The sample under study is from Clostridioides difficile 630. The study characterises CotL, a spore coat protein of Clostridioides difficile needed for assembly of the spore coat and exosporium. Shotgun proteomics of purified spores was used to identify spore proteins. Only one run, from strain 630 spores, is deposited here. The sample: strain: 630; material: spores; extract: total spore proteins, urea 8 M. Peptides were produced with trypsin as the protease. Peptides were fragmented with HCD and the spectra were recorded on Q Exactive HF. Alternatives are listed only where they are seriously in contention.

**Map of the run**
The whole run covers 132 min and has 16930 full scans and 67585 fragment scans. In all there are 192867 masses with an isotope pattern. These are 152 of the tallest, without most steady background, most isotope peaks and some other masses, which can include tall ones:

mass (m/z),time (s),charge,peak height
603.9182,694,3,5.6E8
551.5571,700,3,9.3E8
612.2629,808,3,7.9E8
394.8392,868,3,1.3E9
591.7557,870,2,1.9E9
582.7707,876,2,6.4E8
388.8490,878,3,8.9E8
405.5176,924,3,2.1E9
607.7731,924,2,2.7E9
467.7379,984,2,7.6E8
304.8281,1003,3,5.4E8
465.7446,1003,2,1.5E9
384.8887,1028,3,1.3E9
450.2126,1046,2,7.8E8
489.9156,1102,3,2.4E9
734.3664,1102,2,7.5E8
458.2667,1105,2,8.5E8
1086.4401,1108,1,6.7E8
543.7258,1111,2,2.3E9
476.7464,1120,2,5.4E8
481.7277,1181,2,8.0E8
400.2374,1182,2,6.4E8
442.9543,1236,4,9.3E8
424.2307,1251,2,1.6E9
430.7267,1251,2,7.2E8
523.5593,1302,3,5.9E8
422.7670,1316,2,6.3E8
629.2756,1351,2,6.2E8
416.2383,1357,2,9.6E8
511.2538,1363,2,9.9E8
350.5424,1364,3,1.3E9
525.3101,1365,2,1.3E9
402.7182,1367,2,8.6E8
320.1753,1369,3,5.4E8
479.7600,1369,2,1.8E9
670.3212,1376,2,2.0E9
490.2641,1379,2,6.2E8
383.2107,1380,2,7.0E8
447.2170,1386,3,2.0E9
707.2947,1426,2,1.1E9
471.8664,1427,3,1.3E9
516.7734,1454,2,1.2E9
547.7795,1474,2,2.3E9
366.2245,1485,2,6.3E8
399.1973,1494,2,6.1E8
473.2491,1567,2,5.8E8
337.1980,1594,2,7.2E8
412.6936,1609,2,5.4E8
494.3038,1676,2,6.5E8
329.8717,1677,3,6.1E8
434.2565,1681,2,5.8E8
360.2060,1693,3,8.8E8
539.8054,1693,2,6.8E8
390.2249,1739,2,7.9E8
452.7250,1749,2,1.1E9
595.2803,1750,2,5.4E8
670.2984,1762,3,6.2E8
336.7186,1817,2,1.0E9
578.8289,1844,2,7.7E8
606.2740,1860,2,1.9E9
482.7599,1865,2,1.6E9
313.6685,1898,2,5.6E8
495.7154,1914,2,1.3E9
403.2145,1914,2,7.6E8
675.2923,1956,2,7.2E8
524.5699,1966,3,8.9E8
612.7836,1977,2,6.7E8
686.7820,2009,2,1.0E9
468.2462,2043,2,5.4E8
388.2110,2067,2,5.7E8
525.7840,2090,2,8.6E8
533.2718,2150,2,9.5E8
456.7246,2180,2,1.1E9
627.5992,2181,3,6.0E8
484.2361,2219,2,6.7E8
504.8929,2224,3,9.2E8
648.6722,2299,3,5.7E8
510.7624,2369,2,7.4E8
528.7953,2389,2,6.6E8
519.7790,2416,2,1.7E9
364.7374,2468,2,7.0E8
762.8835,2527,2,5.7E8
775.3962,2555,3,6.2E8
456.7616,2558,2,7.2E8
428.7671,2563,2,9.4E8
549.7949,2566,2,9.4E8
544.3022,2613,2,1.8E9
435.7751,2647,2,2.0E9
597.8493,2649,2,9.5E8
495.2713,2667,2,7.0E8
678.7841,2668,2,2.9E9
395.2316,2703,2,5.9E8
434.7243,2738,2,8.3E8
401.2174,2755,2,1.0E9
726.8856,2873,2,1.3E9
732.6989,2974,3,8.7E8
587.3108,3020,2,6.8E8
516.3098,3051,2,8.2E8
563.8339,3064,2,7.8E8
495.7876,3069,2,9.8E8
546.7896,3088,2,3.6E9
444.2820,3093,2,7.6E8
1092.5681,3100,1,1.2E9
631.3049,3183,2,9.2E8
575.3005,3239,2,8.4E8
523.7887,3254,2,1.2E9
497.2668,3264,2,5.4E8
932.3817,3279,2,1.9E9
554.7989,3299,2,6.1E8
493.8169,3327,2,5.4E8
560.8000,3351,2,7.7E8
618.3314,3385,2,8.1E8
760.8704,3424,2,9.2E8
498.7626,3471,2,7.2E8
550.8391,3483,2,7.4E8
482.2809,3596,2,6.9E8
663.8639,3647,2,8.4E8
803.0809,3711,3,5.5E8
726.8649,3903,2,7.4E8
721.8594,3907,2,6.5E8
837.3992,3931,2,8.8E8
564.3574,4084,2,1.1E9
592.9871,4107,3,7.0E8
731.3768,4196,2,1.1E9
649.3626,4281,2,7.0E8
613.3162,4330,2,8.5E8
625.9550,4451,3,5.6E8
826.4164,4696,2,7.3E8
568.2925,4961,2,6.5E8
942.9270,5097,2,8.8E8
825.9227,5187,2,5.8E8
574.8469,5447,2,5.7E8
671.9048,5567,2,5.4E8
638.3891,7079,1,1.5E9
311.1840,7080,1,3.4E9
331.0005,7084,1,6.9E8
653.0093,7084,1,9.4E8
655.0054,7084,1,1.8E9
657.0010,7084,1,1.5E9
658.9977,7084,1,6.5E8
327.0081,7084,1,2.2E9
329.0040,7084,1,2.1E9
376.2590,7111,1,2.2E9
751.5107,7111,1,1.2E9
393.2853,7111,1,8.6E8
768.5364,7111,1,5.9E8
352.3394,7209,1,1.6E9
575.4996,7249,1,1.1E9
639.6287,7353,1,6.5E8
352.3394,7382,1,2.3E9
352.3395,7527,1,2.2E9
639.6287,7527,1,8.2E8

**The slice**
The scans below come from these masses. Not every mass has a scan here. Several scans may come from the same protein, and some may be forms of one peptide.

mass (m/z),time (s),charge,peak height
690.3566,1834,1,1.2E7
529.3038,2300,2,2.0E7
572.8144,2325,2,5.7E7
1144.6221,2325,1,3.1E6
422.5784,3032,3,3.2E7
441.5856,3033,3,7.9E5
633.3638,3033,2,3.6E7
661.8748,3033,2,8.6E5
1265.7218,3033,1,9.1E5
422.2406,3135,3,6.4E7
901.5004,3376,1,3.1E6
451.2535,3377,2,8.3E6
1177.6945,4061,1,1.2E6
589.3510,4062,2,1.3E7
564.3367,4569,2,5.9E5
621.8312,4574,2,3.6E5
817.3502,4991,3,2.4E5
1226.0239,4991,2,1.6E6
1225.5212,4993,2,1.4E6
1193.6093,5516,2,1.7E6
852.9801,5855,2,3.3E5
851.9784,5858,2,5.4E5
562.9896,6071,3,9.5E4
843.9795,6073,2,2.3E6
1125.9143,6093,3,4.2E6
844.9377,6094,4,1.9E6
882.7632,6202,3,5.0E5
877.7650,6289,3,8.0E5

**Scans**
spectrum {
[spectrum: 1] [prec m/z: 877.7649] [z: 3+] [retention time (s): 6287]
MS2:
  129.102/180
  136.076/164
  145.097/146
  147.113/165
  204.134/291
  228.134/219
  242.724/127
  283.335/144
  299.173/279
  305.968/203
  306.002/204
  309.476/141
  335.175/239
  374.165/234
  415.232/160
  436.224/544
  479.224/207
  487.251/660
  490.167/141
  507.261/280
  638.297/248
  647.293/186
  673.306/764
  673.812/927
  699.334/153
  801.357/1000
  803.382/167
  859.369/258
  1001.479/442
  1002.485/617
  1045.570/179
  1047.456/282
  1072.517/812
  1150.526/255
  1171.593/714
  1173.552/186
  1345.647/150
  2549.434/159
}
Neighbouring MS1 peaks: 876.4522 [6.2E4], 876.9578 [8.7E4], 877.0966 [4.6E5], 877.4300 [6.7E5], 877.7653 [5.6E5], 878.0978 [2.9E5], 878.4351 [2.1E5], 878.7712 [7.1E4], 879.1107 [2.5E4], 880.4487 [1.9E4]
Assignments:
y1-H2O: 129.102
immonium Y: 136.076
a2: 145.097
y1: 147.113
y2: 204.134
NI internal: 228.134
ALN internal: 299.173
y3: 335.175
b4: 374.165
y4: 436.224
b5: 487.251
y5: 507.261
y6: 638.297
b6: 647.293
y7: 801.357
y9: 1001.479
y9+i: 1002.485
b10: 1047.456
y10: 1072.517
y11: 1171.593
Putative peptide: ATSNIC[Carbamidomethyl]SNQALNALVASIYMATMGK with an M+2 precursor
ID confidence: firm, 98%
Protein: Multifunctional fusion protein (gcvTPA, Q186L1)

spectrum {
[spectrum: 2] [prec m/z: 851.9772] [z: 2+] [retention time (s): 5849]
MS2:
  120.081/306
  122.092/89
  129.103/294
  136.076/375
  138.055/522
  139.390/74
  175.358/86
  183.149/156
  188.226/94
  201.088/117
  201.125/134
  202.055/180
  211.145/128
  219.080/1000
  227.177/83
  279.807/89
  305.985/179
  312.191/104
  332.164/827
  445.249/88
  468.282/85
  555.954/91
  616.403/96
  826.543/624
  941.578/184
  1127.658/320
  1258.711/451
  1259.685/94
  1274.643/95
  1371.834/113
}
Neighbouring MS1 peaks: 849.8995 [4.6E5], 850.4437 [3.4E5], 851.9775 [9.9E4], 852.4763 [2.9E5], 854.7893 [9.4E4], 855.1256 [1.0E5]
Assignments:
y1-H2O: 129.103
PI-CO internal: 183.149
IS internal: 201.125
PI internal: 211.145
b2: 219.080
LI internal: 227.177
b3: 332.164
b4: 445.249
PISLG internal: 468.282
y6: 616.403
y8: 826.543
y9: 941.578
y11: 1127.658
y12: 1258.711
Putative peptide: AM[Oxidation]LIMSVDPISLGVLK
ID confidence: good, 90%
Protein: Multifunctional fusion protein (gcvTPA, Q186L1)

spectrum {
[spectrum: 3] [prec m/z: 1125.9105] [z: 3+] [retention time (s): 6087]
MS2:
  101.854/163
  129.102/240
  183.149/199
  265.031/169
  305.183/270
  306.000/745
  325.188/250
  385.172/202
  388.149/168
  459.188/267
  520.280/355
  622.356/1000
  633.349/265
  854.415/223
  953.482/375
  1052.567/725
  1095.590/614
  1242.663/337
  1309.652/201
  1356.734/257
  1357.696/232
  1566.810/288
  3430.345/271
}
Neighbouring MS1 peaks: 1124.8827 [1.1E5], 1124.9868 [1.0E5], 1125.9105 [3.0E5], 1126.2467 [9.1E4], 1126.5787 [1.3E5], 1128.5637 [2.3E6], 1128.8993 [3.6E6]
Assignments:
y1-H2O: 129.102
y3: 305.183
NPL internal: 325.188
b4: 385.172
y6: 622.356
b9: 854.415
b10: 953.482
b11: 1052.567
y11: 1095.590
y12: 1242.663
b14: 1309.652
y13: 1357.696
Putative peptide: TPGEIGADIVVGEAQSLGNPLN[Deamidated]FGGPYVGFLASK
ID confidence: tentative, 40%
Runners-up: TPGEIGADIVVGEAQSLGNPLNFGGPYVGFLASK with an M+1 precursor (speculative, 30%); TPGEIGADIVVGEAQSLGN[Deamidated]PLNFGGPYVGFLASK (speculative, 15%); TPGEIGADIVVGEAQ[Deamidated]SLGNPLNFGGPYVGFLASK (speculative, 5%)
The extra dalton could be deamidation or an isotope peak.
Protein: Multifunctional fusion protein (gcvTPA, Q186L1)

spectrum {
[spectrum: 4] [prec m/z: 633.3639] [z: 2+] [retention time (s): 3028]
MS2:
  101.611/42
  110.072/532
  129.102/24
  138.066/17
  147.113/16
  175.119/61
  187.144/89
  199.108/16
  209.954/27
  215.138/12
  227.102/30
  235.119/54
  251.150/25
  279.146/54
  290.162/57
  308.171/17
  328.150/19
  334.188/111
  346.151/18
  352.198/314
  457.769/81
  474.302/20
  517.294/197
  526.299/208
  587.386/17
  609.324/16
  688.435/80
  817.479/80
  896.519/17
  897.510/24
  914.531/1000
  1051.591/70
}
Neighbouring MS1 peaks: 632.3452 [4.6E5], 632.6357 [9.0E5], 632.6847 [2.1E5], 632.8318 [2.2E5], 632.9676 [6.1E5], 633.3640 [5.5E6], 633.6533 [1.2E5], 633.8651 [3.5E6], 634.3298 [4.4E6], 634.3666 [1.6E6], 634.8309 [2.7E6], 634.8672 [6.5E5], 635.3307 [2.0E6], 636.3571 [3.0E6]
Assignments:
immonium H: 110.072
y1: 175.119
a2: 187.144
PE-CO internal: 199.108
b2: 215.138
PE internal: 227.102
HP internal: 235.119
IH internal: 251.150
PET internal: 328.150
b3-H2O: 334.188
b3: 352.198
y8^2: 457.769
y4: 474.302
y9-H2O^2: 517.294
y9^2: 526.299
y5: 587.386
y6: 688.435
y7: 817.479
y8-H2O: 896.519
y8-NH3: 897.510
y8: 914.531
y9: 1051.591
Putative peptide: TIHPETLSVLR
ID confidence: firm, 99%
Protein: Multifunctional fusion protein (gcvTPA, Q186L1)

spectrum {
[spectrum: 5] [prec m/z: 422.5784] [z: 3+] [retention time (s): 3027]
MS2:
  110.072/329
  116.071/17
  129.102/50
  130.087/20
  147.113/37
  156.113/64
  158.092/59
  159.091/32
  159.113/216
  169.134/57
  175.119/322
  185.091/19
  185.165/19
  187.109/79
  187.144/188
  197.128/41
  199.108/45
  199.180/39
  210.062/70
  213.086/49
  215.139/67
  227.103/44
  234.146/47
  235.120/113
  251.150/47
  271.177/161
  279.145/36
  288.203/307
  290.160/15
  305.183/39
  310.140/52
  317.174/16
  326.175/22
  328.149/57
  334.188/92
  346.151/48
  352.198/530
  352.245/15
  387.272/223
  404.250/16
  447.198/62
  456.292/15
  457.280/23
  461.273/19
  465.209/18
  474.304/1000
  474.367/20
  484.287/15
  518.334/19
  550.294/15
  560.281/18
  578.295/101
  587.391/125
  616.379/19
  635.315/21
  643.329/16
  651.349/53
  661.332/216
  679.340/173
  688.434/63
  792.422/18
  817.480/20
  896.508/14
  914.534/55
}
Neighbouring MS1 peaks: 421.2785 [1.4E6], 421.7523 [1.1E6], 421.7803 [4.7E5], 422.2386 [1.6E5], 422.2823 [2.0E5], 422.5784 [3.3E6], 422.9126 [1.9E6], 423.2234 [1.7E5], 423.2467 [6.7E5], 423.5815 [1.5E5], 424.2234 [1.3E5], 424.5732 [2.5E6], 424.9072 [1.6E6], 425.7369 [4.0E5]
Same neutral mass as scan 4, in a different charge state and at about the same time. Shared peaks include scan 4's b2, b3, y1, y4, y5, y6, y7 and y8.
Assignments:
immonium H: 110.072
y1-NH3: 158.092
SV-CO internal: 159.113
y1: 175.119
SV internal: 187.109
a2: 187.144
b2-H2O: 197.128
PE-CO internal: 199.108
b2: 215.139
PE internal: 227.103
HP internal: 235.120
IH internal: 251.150
y2-NH3: 271.177
y2: 288.203
PET-H2O internal: 310.140
PET internal: 328.149
b3-H2O: 334.188
b3: 352.198
y3: 387.272
y4-H2O: 456.292
y4-NH3: 457.280
HPET internal: 465.209
y4: 474.304
b5-H2O: 560.281
b5: 578.295
y5: 587.391
a6: 651.349
b6-H2O: 661.332
b6: 679.340
y6: 688.434
b7: 792.422
y7: 817.480
y8: 914.534
Putative peptide: TIHPETLSVLR
ID confidence: firm, 99%
Protein: Multifunctional fusion protein (gcvTPA, Q186L1)

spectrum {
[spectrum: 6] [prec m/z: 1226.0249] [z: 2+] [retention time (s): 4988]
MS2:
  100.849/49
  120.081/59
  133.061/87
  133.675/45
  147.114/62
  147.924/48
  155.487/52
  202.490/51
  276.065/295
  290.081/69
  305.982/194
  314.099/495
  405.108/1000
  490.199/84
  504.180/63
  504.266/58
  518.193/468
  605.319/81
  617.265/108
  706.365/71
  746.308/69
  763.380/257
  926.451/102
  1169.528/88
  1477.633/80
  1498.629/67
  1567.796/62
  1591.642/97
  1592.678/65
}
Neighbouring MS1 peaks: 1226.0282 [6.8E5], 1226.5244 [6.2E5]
Assignments:
immonium F: 120.081
y1: 147.114
b2: 276.065
C[Carbamidomethyl]E internal: 290.081
b3: 405.108
a4: 490.199
y4: 504.266
b4: 518.193
y5: 605.319
b5: 617.265
y6: 706.365
b6: 746.308
y7: 763.380
y8: 926.451
y10: 1169.528
y13: 1591.642
Putative peptide: DC[Carbamidomethyl]EIVEIDFC[Carbamidomethyl]NEYGTTDIEK with an M+1 precursor
ID confidence: firm, 99%
Protein: Multifunctional fusion protein (gcvTPA, Q186L1)

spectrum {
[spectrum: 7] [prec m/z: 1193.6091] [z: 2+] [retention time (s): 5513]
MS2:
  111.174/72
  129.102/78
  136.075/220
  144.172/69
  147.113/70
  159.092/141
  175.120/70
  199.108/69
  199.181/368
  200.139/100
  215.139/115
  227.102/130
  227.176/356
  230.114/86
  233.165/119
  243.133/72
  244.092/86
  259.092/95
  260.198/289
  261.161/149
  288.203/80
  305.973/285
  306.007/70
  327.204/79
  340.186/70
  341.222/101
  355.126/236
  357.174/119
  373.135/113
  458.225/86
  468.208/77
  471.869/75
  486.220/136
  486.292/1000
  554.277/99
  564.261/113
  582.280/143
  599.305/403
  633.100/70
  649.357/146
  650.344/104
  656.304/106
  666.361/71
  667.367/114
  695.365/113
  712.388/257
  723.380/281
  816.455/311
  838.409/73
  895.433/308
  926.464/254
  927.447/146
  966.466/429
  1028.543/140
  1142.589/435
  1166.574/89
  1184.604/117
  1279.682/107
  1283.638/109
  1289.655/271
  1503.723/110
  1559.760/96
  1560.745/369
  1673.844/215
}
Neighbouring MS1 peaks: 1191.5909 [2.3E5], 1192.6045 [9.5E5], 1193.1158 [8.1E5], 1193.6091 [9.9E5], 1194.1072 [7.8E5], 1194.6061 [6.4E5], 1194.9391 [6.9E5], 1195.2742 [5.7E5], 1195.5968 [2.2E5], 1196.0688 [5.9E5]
Assignments:
y1-H2O: 129.102
immonium Y: 136.075
y1: 147.113
a2: 199.181
b2: 227.176
y2: 260.198
PEL internal: 340.186
EEN-H2O internal: 355.126
EEN internal: 373.135
LEEN internal: 486.220
y4: 486.292
b5-NH3: 582.280
b5: 599.305
y5: 649.357
b6-NH3: 695.365
b6: 712.388
y7: 927.447
Putative peptide: LLEENILGGYNLEYN[Deamidated]YPELK with an M+1 precursor
ID confidence: tentative, 40%
Runners-up: LLEENILGGYN[Deamidated]LEYNYPELK with an M+1 precursor (speculative, 35%); LLEENILGGYNLEYNYPELK with an M+2 precursor (speculative, 15%)
The extra dalton could be deamidation or an isotope peak.
Protein: Multifunctional fusion protein (gcvTPA, Q186L1)

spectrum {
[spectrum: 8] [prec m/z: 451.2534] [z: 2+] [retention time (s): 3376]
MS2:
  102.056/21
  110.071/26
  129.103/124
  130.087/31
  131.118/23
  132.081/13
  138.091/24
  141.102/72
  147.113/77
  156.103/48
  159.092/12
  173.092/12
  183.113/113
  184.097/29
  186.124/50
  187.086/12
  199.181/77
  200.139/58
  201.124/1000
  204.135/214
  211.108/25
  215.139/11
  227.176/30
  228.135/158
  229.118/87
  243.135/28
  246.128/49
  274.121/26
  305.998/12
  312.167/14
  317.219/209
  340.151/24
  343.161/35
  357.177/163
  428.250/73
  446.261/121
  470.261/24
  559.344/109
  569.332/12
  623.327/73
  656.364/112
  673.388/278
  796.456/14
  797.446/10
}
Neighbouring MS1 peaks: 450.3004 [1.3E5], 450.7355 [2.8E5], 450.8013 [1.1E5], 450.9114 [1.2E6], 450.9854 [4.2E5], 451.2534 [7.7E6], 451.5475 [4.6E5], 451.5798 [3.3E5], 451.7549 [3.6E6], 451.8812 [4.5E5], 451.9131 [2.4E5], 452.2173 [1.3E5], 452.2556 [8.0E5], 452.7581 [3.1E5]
Assignments:
immonium E: 102.056
y1-H2O: 129.103
y1-NH3: 130.087
y1: 147.113
y2-H2O: 186.124
LN-CO internal: 200.139
a2: 201.124
y2: 204.135
b2-H2O: 211.108
LE-CO internal: 215.139
LN internal: 228.135
b2: 229.118
LE internal: 243.135
y3: 317.219
b3: 343.161
NLE internal: 357.177
y4-H2O: 428.250
y4: 446.261
LNLE internal: 470.261
y5: 559.344
y6-NH3: 656.364
y6: 673.388
Putative peptide: DLNLEIGK
ID confidence: firm, 99%
Protein: Multifunctional fusion protein (gcvTPA, Q186L1)

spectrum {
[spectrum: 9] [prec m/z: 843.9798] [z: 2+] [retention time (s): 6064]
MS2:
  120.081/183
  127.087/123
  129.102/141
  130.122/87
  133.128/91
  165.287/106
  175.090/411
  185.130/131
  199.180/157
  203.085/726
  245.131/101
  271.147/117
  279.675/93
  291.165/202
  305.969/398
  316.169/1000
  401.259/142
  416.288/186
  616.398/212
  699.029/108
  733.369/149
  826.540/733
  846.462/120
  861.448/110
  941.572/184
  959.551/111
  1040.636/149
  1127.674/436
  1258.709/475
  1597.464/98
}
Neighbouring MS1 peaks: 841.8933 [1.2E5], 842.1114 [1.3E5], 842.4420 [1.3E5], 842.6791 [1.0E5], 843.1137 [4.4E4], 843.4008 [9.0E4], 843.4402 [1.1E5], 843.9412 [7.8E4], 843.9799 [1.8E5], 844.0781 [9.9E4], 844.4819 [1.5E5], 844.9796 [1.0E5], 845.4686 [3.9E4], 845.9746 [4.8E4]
Relative to scan 2, this peptide measures about 15.99 Da lighter. The peaks in common include scan 2's y6, y8, y9, y11 and y12. Shifted by that mass: scan 2's b2 to 203.085, b3 to 316.169.
Assignments:
y1-H2O: 129.102
a2: 175.090
b2: 203.085
ML internal: 245.131
b3: 316.169
y4: 416.288
y6: 616.398
y8: 826.540
y9: 941.572
y10: 1040.636
y11: 1127.674
y12: 1258.709
Putative peptide: AMLIMSVDPISLGVLK
ID confidence: firm, 99%
Protein: Multifunctional fusion protein (gcvTPA, Q186L1)

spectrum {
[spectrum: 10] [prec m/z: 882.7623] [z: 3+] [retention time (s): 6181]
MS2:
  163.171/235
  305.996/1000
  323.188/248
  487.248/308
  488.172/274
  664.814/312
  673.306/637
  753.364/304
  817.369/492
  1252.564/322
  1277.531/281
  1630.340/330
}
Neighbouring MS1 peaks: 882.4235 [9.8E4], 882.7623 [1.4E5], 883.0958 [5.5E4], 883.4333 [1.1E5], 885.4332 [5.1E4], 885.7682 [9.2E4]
Assignments:
b5: 487.248
y7-CH4SO: 753.364
y7: 817.369
Putative peptide: ATSNIC[Carbamidomethyl]SNQALNALVASIYM[Oxidation]ATMGK with an M+1 precursor
ID confidence: speculative, 30%
Runners-up: ATSNIC[Carbamidomethyl]SNQALNALVASIYMATM[Oxidation]GK with an M+1 precursor (speculative, 30%)
The fragments leave the site open.
Protein: Multifunctional fusion protein (gcvTPA, Q186L1), if the peptide is right

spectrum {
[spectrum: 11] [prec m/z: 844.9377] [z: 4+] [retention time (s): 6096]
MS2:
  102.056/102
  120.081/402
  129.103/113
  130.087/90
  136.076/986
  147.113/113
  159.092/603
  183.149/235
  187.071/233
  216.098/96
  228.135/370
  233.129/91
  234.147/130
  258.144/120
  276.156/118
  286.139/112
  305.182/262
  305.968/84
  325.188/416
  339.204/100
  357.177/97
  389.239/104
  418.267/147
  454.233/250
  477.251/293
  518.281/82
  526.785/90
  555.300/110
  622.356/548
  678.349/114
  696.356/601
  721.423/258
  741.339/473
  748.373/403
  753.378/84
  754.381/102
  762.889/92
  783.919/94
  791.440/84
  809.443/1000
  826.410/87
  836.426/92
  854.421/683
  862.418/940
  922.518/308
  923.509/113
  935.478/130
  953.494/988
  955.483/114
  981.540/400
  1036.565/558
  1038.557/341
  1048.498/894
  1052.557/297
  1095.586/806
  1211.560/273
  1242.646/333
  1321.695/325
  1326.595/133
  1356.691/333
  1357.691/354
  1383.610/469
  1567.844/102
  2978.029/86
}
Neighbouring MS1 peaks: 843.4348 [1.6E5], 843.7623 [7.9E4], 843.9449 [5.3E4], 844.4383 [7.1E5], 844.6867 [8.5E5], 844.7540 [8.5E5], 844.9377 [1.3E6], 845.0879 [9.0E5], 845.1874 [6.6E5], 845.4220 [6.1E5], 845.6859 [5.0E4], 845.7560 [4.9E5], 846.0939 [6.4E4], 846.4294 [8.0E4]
Assignments:
immonium E: 102.056
immonium F: 120.081
y1-H2O: 129.103
y1-NH3: 130.087
immonium Y: 136.076
y1: 147.113
GE internal: 187.071
QS internal: 216.098
a3: 228.135
y2: 234.147
SLG internal: 258.144
VGE internal: 286.139
y3: 305.182
NPL internal: 325.188
GEIG internal: 357.177
y4: 418.267
y6: 622.356
y7: 721.423
b8: 741.339
y15^2: 783.919
b9-H2O: 836.426
b9: 854.421
b10-H2O: 935.478
b10: 953.494
y9: 981.540
y10: 1038.557
b11: 1052.557
y11: 1095.586
y12: 1242.646
y13: 1356.691
y13+i: 1357.691
Putative peptide: TPGEIGADIVVGEAQSLGNPLNFGGPYVGFLASK with an M+2 precursor
ID confidence: good, 85%
Protein: Multifunctional fusion protein (gcvTPA, Q186L1)

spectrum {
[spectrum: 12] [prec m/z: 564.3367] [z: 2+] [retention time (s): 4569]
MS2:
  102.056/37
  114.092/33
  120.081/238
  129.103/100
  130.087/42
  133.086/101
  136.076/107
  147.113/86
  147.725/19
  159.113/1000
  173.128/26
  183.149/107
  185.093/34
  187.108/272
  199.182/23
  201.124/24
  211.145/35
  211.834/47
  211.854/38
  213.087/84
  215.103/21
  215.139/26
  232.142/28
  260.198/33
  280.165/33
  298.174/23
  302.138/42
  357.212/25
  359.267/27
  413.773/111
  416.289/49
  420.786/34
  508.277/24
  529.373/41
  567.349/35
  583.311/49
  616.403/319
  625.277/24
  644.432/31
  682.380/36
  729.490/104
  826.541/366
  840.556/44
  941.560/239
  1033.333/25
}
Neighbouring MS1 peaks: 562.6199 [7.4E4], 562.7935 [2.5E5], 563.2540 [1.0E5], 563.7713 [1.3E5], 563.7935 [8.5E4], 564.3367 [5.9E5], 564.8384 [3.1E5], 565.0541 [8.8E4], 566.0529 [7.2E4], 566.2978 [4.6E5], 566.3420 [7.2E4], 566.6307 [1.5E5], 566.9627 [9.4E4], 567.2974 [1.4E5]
Against scan 9, this peptide measures about 559.29 Da lighter. The peaks in common include scan 9's y4, y6, y8 and y9.
Assignments:
y1-H2O: 129.103
y1-NH3: 130.087
y1: 147.113
a2: 159.113
IS-CO internal: 173.128
PI-CO internal: 183.149
DP-CO internal: 185.093
b2: 187.108
IS internal: 201.124
PI internal: 211.145
DP internal: 213.087
VD internal: 215.103
y2: 260.198
b3: 302.138
SLGV internal: 357.212
y3: 359.267
y8^2: 413.773
y4: 416.289
y5: 529.373
PISLGV internal: 567.349
y6: 616.403
y7: 729.490
y8: 826.541
y9: 941.560
Putative peptide: SVDPISLGVLK
ID confidence: firm, 99%
Protein: Multifunctional fusion protein (gcvTPA, Q186L1)

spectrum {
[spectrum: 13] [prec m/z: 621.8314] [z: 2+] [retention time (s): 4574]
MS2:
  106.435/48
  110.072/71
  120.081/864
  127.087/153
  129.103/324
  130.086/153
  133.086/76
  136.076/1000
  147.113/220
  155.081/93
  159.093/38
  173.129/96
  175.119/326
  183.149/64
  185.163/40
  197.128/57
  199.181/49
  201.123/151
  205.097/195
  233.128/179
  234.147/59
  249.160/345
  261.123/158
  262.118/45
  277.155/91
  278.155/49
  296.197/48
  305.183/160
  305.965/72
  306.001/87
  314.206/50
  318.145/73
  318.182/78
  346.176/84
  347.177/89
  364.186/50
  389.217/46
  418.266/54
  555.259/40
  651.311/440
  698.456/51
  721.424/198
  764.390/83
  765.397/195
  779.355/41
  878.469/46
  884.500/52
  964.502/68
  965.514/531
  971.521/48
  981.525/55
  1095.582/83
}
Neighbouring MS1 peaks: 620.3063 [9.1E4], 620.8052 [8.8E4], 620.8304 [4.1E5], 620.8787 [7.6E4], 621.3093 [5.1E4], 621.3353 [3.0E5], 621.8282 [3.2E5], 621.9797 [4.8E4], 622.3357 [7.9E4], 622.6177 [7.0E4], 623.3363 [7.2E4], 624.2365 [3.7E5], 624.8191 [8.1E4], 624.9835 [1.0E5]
Assignments:
immonium F: 120.081
GP-CO internal: 127.087
y1-H2O: 129.103
y1-NH3: 130.086
immonium Y: 136.076
y1: 147.113
GP internal: 155.081
b2: 205.097
PY-CO internal: 233.128
y2: 234.147
PY internal: 261.123
b3: 262.118
y3: 305.183
GPY internal: 318.145
GFL internal: 318.182
GFLA internal: 389.217
y4: 418.266
y7: 721.424
y8: 884.500
y9-NH3: 964.502
y9: 981.525
y11: 1095.582
Putative peptide: FGGPYVGFLASK
ID confidence: firm, 99%
Protein: Multifunctional fusion protein (gcvTPA, Q186L1)

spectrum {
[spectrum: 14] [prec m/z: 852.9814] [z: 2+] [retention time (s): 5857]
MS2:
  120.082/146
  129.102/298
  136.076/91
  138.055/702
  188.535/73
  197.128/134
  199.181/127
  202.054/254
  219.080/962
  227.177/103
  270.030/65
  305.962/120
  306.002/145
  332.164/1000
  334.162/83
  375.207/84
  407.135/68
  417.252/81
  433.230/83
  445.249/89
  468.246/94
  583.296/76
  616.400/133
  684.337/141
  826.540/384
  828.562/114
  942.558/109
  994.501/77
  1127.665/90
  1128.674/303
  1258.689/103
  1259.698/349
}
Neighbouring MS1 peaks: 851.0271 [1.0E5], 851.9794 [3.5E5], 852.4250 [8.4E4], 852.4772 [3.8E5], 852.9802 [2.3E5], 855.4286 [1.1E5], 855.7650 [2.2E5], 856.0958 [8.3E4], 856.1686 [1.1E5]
Assignments:
y1-H2O: 129.102
LI-CO internal: 199.181
b2: 219.080
LI internal: 227.177
b3: 332.164
a4: 417.252
b4: 445.249
y6: 616.400
y8: 826.540
y11: 1127.665
y11+i: 1128.674
Putative peptide: AM[Oxidation]LIMSVDPISLGVLK with an M+2 precursor
ID confidence: good, 90%
Protein: Multifunctional fusion protein (gcvTPA, Q186L1)

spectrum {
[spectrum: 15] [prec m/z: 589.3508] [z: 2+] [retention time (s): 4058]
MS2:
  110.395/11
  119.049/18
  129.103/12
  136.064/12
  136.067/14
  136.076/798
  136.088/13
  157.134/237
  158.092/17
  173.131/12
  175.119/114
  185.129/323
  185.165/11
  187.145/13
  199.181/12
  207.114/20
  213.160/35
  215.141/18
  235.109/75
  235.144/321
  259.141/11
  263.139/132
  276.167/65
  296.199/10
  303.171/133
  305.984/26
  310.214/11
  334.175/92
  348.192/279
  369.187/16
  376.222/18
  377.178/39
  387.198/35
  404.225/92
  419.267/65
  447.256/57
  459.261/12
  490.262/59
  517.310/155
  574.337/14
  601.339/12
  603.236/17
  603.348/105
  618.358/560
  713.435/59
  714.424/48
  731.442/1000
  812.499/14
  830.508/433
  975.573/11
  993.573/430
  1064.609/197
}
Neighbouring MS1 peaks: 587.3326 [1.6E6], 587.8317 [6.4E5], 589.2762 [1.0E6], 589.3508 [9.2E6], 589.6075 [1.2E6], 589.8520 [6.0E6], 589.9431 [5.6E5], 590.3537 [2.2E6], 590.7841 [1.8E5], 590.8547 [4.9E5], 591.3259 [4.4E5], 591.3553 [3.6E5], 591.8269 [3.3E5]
Assignments:
immonium Y: 136.076
a2: 157.134
y1-NH3: 158.092
y1: 175.119
b2: 185.129
VL-CO internal: 185.165
LT-CO internal: 187.145
AY-CO internal: 207.114
VL internal: 213.160
LT internal: 215.141
AY internal: 235.109
YV-CO internal: 235.144
y2-NH3: 259.141
YV internal: 263.139
y2: 276.167
AYV internal: 334.175
b3: 348.192
YVL internal: 376.222
y3-NH3: 387.198
y3: 404.225
a4: 419.267
b4: 447.256
y4: 517.310
y5: 618.358
y6-H2O: 713.435
y6: 731.442
y7-H2O: 812.499
y7: 830.508
y8: 993.573
y9: 1064.609
Putative peptide: IAYVLTLQTR
ID confidence: firm, 99%
Protein: Multifunctional fusion protein (gcvTPA, Q186L1)

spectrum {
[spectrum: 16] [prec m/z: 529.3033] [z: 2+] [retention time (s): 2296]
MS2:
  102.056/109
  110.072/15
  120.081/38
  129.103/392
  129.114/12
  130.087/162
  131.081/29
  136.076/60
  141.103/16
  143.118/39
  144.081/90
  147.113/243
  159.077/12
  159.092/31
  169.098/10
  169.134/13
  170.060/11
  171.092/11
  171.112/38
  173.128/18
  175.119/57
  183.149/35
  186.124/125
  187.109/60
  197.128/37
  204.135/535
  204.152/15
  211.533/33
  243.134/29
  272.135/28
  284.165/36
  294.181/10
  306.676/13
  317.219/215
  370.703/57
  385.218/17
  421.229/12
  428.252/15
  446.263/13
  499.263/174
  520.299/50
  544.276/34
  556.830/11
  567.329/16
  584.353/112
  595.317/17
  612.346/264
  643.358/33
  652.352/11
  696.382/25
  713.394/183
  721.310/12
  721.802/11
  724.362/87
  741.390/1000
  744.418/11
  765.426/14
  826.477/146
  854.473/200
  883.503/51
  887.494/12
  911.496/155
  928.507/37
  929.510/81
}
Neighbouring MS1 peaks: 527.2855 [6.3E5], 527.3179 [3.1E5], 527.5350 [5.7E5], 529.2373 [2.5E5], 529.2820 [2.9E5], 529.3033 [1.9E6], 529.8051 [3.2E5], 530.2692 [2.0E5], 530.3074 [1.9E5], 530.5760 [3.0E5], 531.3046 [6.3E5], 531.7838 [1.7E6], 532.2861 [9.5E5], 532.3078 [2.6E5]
Relative to scan 8, this peptide measures about 156.10 Da heavier. The peaks in common include scan 8's y1, y2, y3 and y4. Shifted by that mass: that scan's b2 to 385.218 (b3 here), b3 to 499.263 (b4 here).
Assignments:
immonium E: 102.056
y1-H2O: 129.103
a1: 129.114
y1-NH3: 130.087
IG-CO internal: 143.118
y1: 147.113
IG internal: 171.112
y2-H2O: 186.124
y2-NH3: 187.109
y2: 204.135
LE internal: 243.134
b2: 272.135
b5^2: 306.676
y3: 317.219
b3: 385.218
y4-H2O: 428.252
y4: 446.263
b4: 499.263
prec-H2O^2: 520.299
a5: 584.353
b5-NH3: 595.317
b5: 612.346
a6: 713.394
b6-NH3: 724.362
b6: 741.390
a7: 826.477
b7: 854.473
a8: 883.503
b8: 911.496
Putative peptide: RDLNLEIGK
ID confidence: firm, 99%
Protein: Multifunctional fusion protein (gcvTPA, Q186L1)

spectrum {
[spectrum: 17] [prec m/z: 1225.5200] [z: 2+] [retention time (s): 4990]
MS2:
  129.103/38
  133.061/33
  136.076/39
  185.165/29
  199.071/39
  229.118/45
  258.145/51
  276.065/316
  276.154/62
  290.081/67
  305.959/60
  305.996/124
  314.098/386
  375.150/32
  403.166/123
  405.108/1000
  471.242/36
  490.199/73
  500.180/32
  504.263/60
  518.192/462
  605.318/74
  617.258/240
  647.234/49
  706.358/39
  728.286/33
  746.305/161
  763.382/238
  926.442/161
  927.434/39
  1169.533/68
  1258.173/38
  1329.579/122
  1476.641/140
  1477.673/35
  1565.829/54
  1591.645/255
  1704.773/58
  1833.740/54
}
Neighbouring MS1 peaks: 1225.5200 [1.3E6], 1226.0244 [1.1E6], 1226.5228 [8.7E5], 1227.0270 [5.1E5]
Assignments:
y1-H2O: 129.103
immonium Y: 136.076
VE internal: 229.118
y2-H2O: 258.145
b2: 276.065
y2: 276.154
C[Carbamidomethyl]E internal: 290.081
GTTD internal: 375.150
C[Carbamidomethyl]EI internal: 403.166
b3: 405.108
EIVE internal: 471.242
a4: 490.199
b4-H2O: 500.180
y4: 504.263
b4: 518.192
y5: 605.318
b5: 617.258
y6: 706.358
b6-H2O: 728.286
b6: 746.305
y7: 763.382
y8: 926.442
y10: 1169.533
y11: 1329.579
y12: 1476.641
y13: 1591.645
y14: 1704.773
Putative peptide: DC[Carbamidomethyl]EIVEIDFC[Carbamidomethyl]NEYGTTDIEK
ID confidence: firm, 99%
Protein: Multifunctional fusion protein (gcvTPA, Q186L1)

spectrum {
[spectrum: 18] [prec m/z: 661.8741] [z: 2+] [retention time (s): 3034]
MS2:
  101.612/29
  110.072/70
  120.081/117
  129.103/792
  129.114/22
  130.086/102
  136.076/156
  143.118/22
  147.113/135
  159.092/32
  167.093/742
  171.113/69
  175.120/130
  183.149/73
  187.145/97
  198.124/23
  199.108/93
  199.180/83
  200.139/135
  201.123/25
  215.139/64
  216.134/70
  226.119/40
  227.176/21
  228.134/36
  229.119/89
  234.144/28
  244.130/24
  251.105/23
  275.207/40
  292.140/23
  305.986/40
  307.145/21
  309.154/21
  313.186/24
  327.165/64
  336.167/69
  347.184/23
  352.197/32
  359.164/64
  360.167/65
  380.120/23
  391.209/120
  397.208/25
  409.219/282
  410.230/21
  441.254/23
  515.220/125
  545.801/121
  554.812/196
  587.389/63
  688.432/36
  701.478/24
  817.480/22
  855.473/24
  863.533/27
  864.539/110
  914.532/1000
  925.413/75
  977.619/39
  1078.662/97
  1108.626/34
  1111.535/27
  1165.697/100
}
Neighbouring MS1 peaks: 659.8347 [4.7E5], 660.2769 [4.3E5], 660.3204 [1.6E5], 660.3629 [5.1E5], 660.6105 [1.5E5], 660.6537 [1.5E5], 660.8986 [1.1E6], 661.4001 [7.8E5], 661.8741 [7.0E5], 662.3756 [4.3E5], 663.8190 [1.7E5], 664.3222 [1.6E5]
Against scan 5, this peptide measures about 57.02 Da heavier. The peaks in common include scan 5's b2, y1, y5, y6, y7 and y8. Shifted by that mass: that scan's b3 to 409.219.
Assignments:
immonium H: 110.072
immonium R: 129.114
y1: 175.120
a2: 187.145
b2: 215.139
b5-H2O^2: 309.154
b3-H2O: 391.209
b3: 409.219
y9-H2O^2: 545.801
y9^2: 554.812
y5: 587.389
y6: 688.432
y7: 817.480
y8: 914.532
y9: 1108.626
Putative peptide: TIH[Carbamidomethyl]PETLSVLR
ID confidence: good, 90%
Protein: Multifunctional fusion protein (gcvTPA, Q186L1)

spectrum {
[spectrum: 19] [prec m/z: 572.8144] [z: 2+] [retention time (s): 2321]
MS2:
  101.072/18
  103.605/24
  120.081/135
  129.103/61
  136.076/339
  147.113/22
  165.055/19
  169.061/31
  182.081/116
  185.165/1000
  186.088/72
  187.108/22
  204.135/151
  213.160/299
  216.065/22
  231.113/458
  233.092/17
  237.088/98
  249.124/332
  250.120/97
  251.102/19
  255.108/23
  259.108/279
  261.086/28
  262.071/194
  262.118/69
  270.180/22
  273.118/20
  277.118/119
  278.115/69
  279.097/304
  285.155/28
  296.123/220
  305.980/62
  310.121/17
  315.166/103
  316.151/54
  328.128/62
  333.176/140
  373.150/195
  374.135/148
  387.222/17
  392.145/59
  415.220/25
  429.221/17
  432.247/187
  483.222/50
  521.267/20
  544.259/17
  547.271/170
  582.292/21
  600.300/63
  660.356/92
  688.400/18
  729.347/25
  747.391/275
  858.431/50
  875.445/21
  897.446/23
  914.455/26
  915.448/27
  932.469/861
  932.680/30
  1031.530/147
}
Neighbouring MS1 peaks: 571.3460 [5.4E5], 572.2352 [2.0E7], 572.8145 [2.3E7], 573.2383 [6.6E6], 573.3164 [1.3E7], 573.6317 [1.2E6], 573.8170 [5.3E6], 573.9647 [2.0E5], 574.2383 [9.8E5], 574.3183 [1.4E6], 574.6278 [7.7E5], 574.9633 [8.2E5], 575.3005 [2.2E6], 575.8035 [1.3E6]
Assignments:
immonium Q: 101.072
y1-H2O: 129.103
y1: 147.113
a2: 185.165
GQ internal: 186.088
y2-NH3: 187.108
y2: 204.135
b2: 213.160
GQS-H2O internal: 255.108
b3: 270.180
GQS internal: 273.118
VGQ internal: 285.155
y3-H2O: 315.166
y3-NH3: 316.151
y3: 333.176
y4-NH3: 415.220
y8-H2O^2: 429.221
y4: 432.247
y5: 547.271
y6: 660.356
y7: 747.391
y8-NH3: 858.431
y8: 875.445
y9-H2O: 914.455
y9-NH3: 915.448
y9: 932.469
y10: 1031.530
Putative peptide: IVGQSLDVEGK
ID confidence: firm, 99%
Protein: Multifunctional fusion protein (gcvTPA, Q186L1)

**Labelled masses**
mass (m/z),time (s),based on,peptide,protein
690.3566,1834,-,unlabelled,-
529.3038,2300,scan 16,RDLNLEIGK,gcvTPA
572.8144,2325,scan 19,IVGQSLDVEGK,gcvTPA
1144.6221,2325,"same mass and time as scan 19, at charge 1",IVGQSLDVEGK,gcvTPA
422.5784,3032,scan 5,TIHPETLSVLR,gcvTPA
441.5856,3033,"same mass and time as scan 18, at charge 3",TIH[Carbamidomethyl]PETLSVLR,gcvTPA
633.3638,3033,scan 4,TIHPETLSVLR,gcvTPA
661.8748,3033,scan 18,TIH[Carbamidomethyl]PETLSVLR,gcvTPA
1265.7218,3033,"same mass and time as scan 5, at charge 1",TIHPETLSVLR,gcvTPA
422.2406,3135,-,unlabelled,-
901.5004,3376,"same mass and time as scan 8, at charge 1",DLNLEIGK,gcvTPA
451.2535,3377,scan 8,DLNLEIGK,gcvTPA
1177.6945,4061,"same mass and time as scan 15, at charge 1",IAYVLTLQTR,gcvTPA
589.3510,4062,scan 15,IAYVLTLQTR,gcvTPA
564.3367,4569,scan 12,SVDPISLGVLK,gcvTPA
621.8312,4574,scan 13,FGGPYVGFLASK,gcvTPA
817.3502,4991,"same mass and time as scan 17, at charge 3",DC[Carbamidomethyl]EIVEIDFC[Carbamidomethyl]NEYGTTDIEK,gcvTPA
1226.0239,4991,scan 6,DC[Carbamidomethyl]EIVEIDFC[Carbamidomethyl]NEYGTTDIEK with an M+1 precursor,gcvTPA
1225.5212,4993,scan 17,DC[Carbamidomethyl]EIVEIDFC[Carbamidomethyl]NEYGTTDIEK,gcvTPA
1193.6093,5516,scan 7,LLEENILGGYNLEYN[Deamidated]YPELK with an M+1 precursor (uncertain),gcvTPA
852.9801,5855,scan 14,AM[Oxidation]LIMSVDPISLGVLK with an M+2 precursor,gcvTPA
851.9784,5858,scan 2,AM[Oxidation]LIMSVDPISLGVLK,gcvTPA
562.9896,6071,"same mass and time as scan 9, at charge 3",AMLIMSVDPISLGVLK,gcvTPA
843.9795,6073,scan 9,AMLIMSVDPISLGVLK,gcvTPA
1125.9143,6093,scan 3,TPGEIGADIVVGEAQSLGNPLN[Deamidated]FGGPYVGFLASK (uncertain),gcvTPA
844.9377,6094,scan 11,TPGEIGADIVVGEAQSLGNPLNFGGPYVGFLASK with an M+2 precursor,gcvTPA
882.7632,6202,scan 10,ATSNIC[Carbamidomethyl]SNQALNALVASIYM[Oxidation]ATMGK with an M+1 precursor (only a guess),"gcvTPA, if the peptide is right"
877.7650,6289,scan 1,ATSNIC[Carbamidomethyl]SNQALNALVASIYMATMGK with an M+2 precursor,gcvTPA

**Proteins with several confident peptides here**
- Scans 1, 2, 3, 4, 5, 6, 7, 8, 9, 11, 12, 13, 14, 15, 16, 17, 18 and 19: 12 peptides of Multifunctional fusion protein (gcvTPA, Q186L1). These scans cover residues 415-423, 538-548, 555-574, 612-661, 672-692, 701-725 and 779-798 of its 824 residues. Scan 10 may belong here too.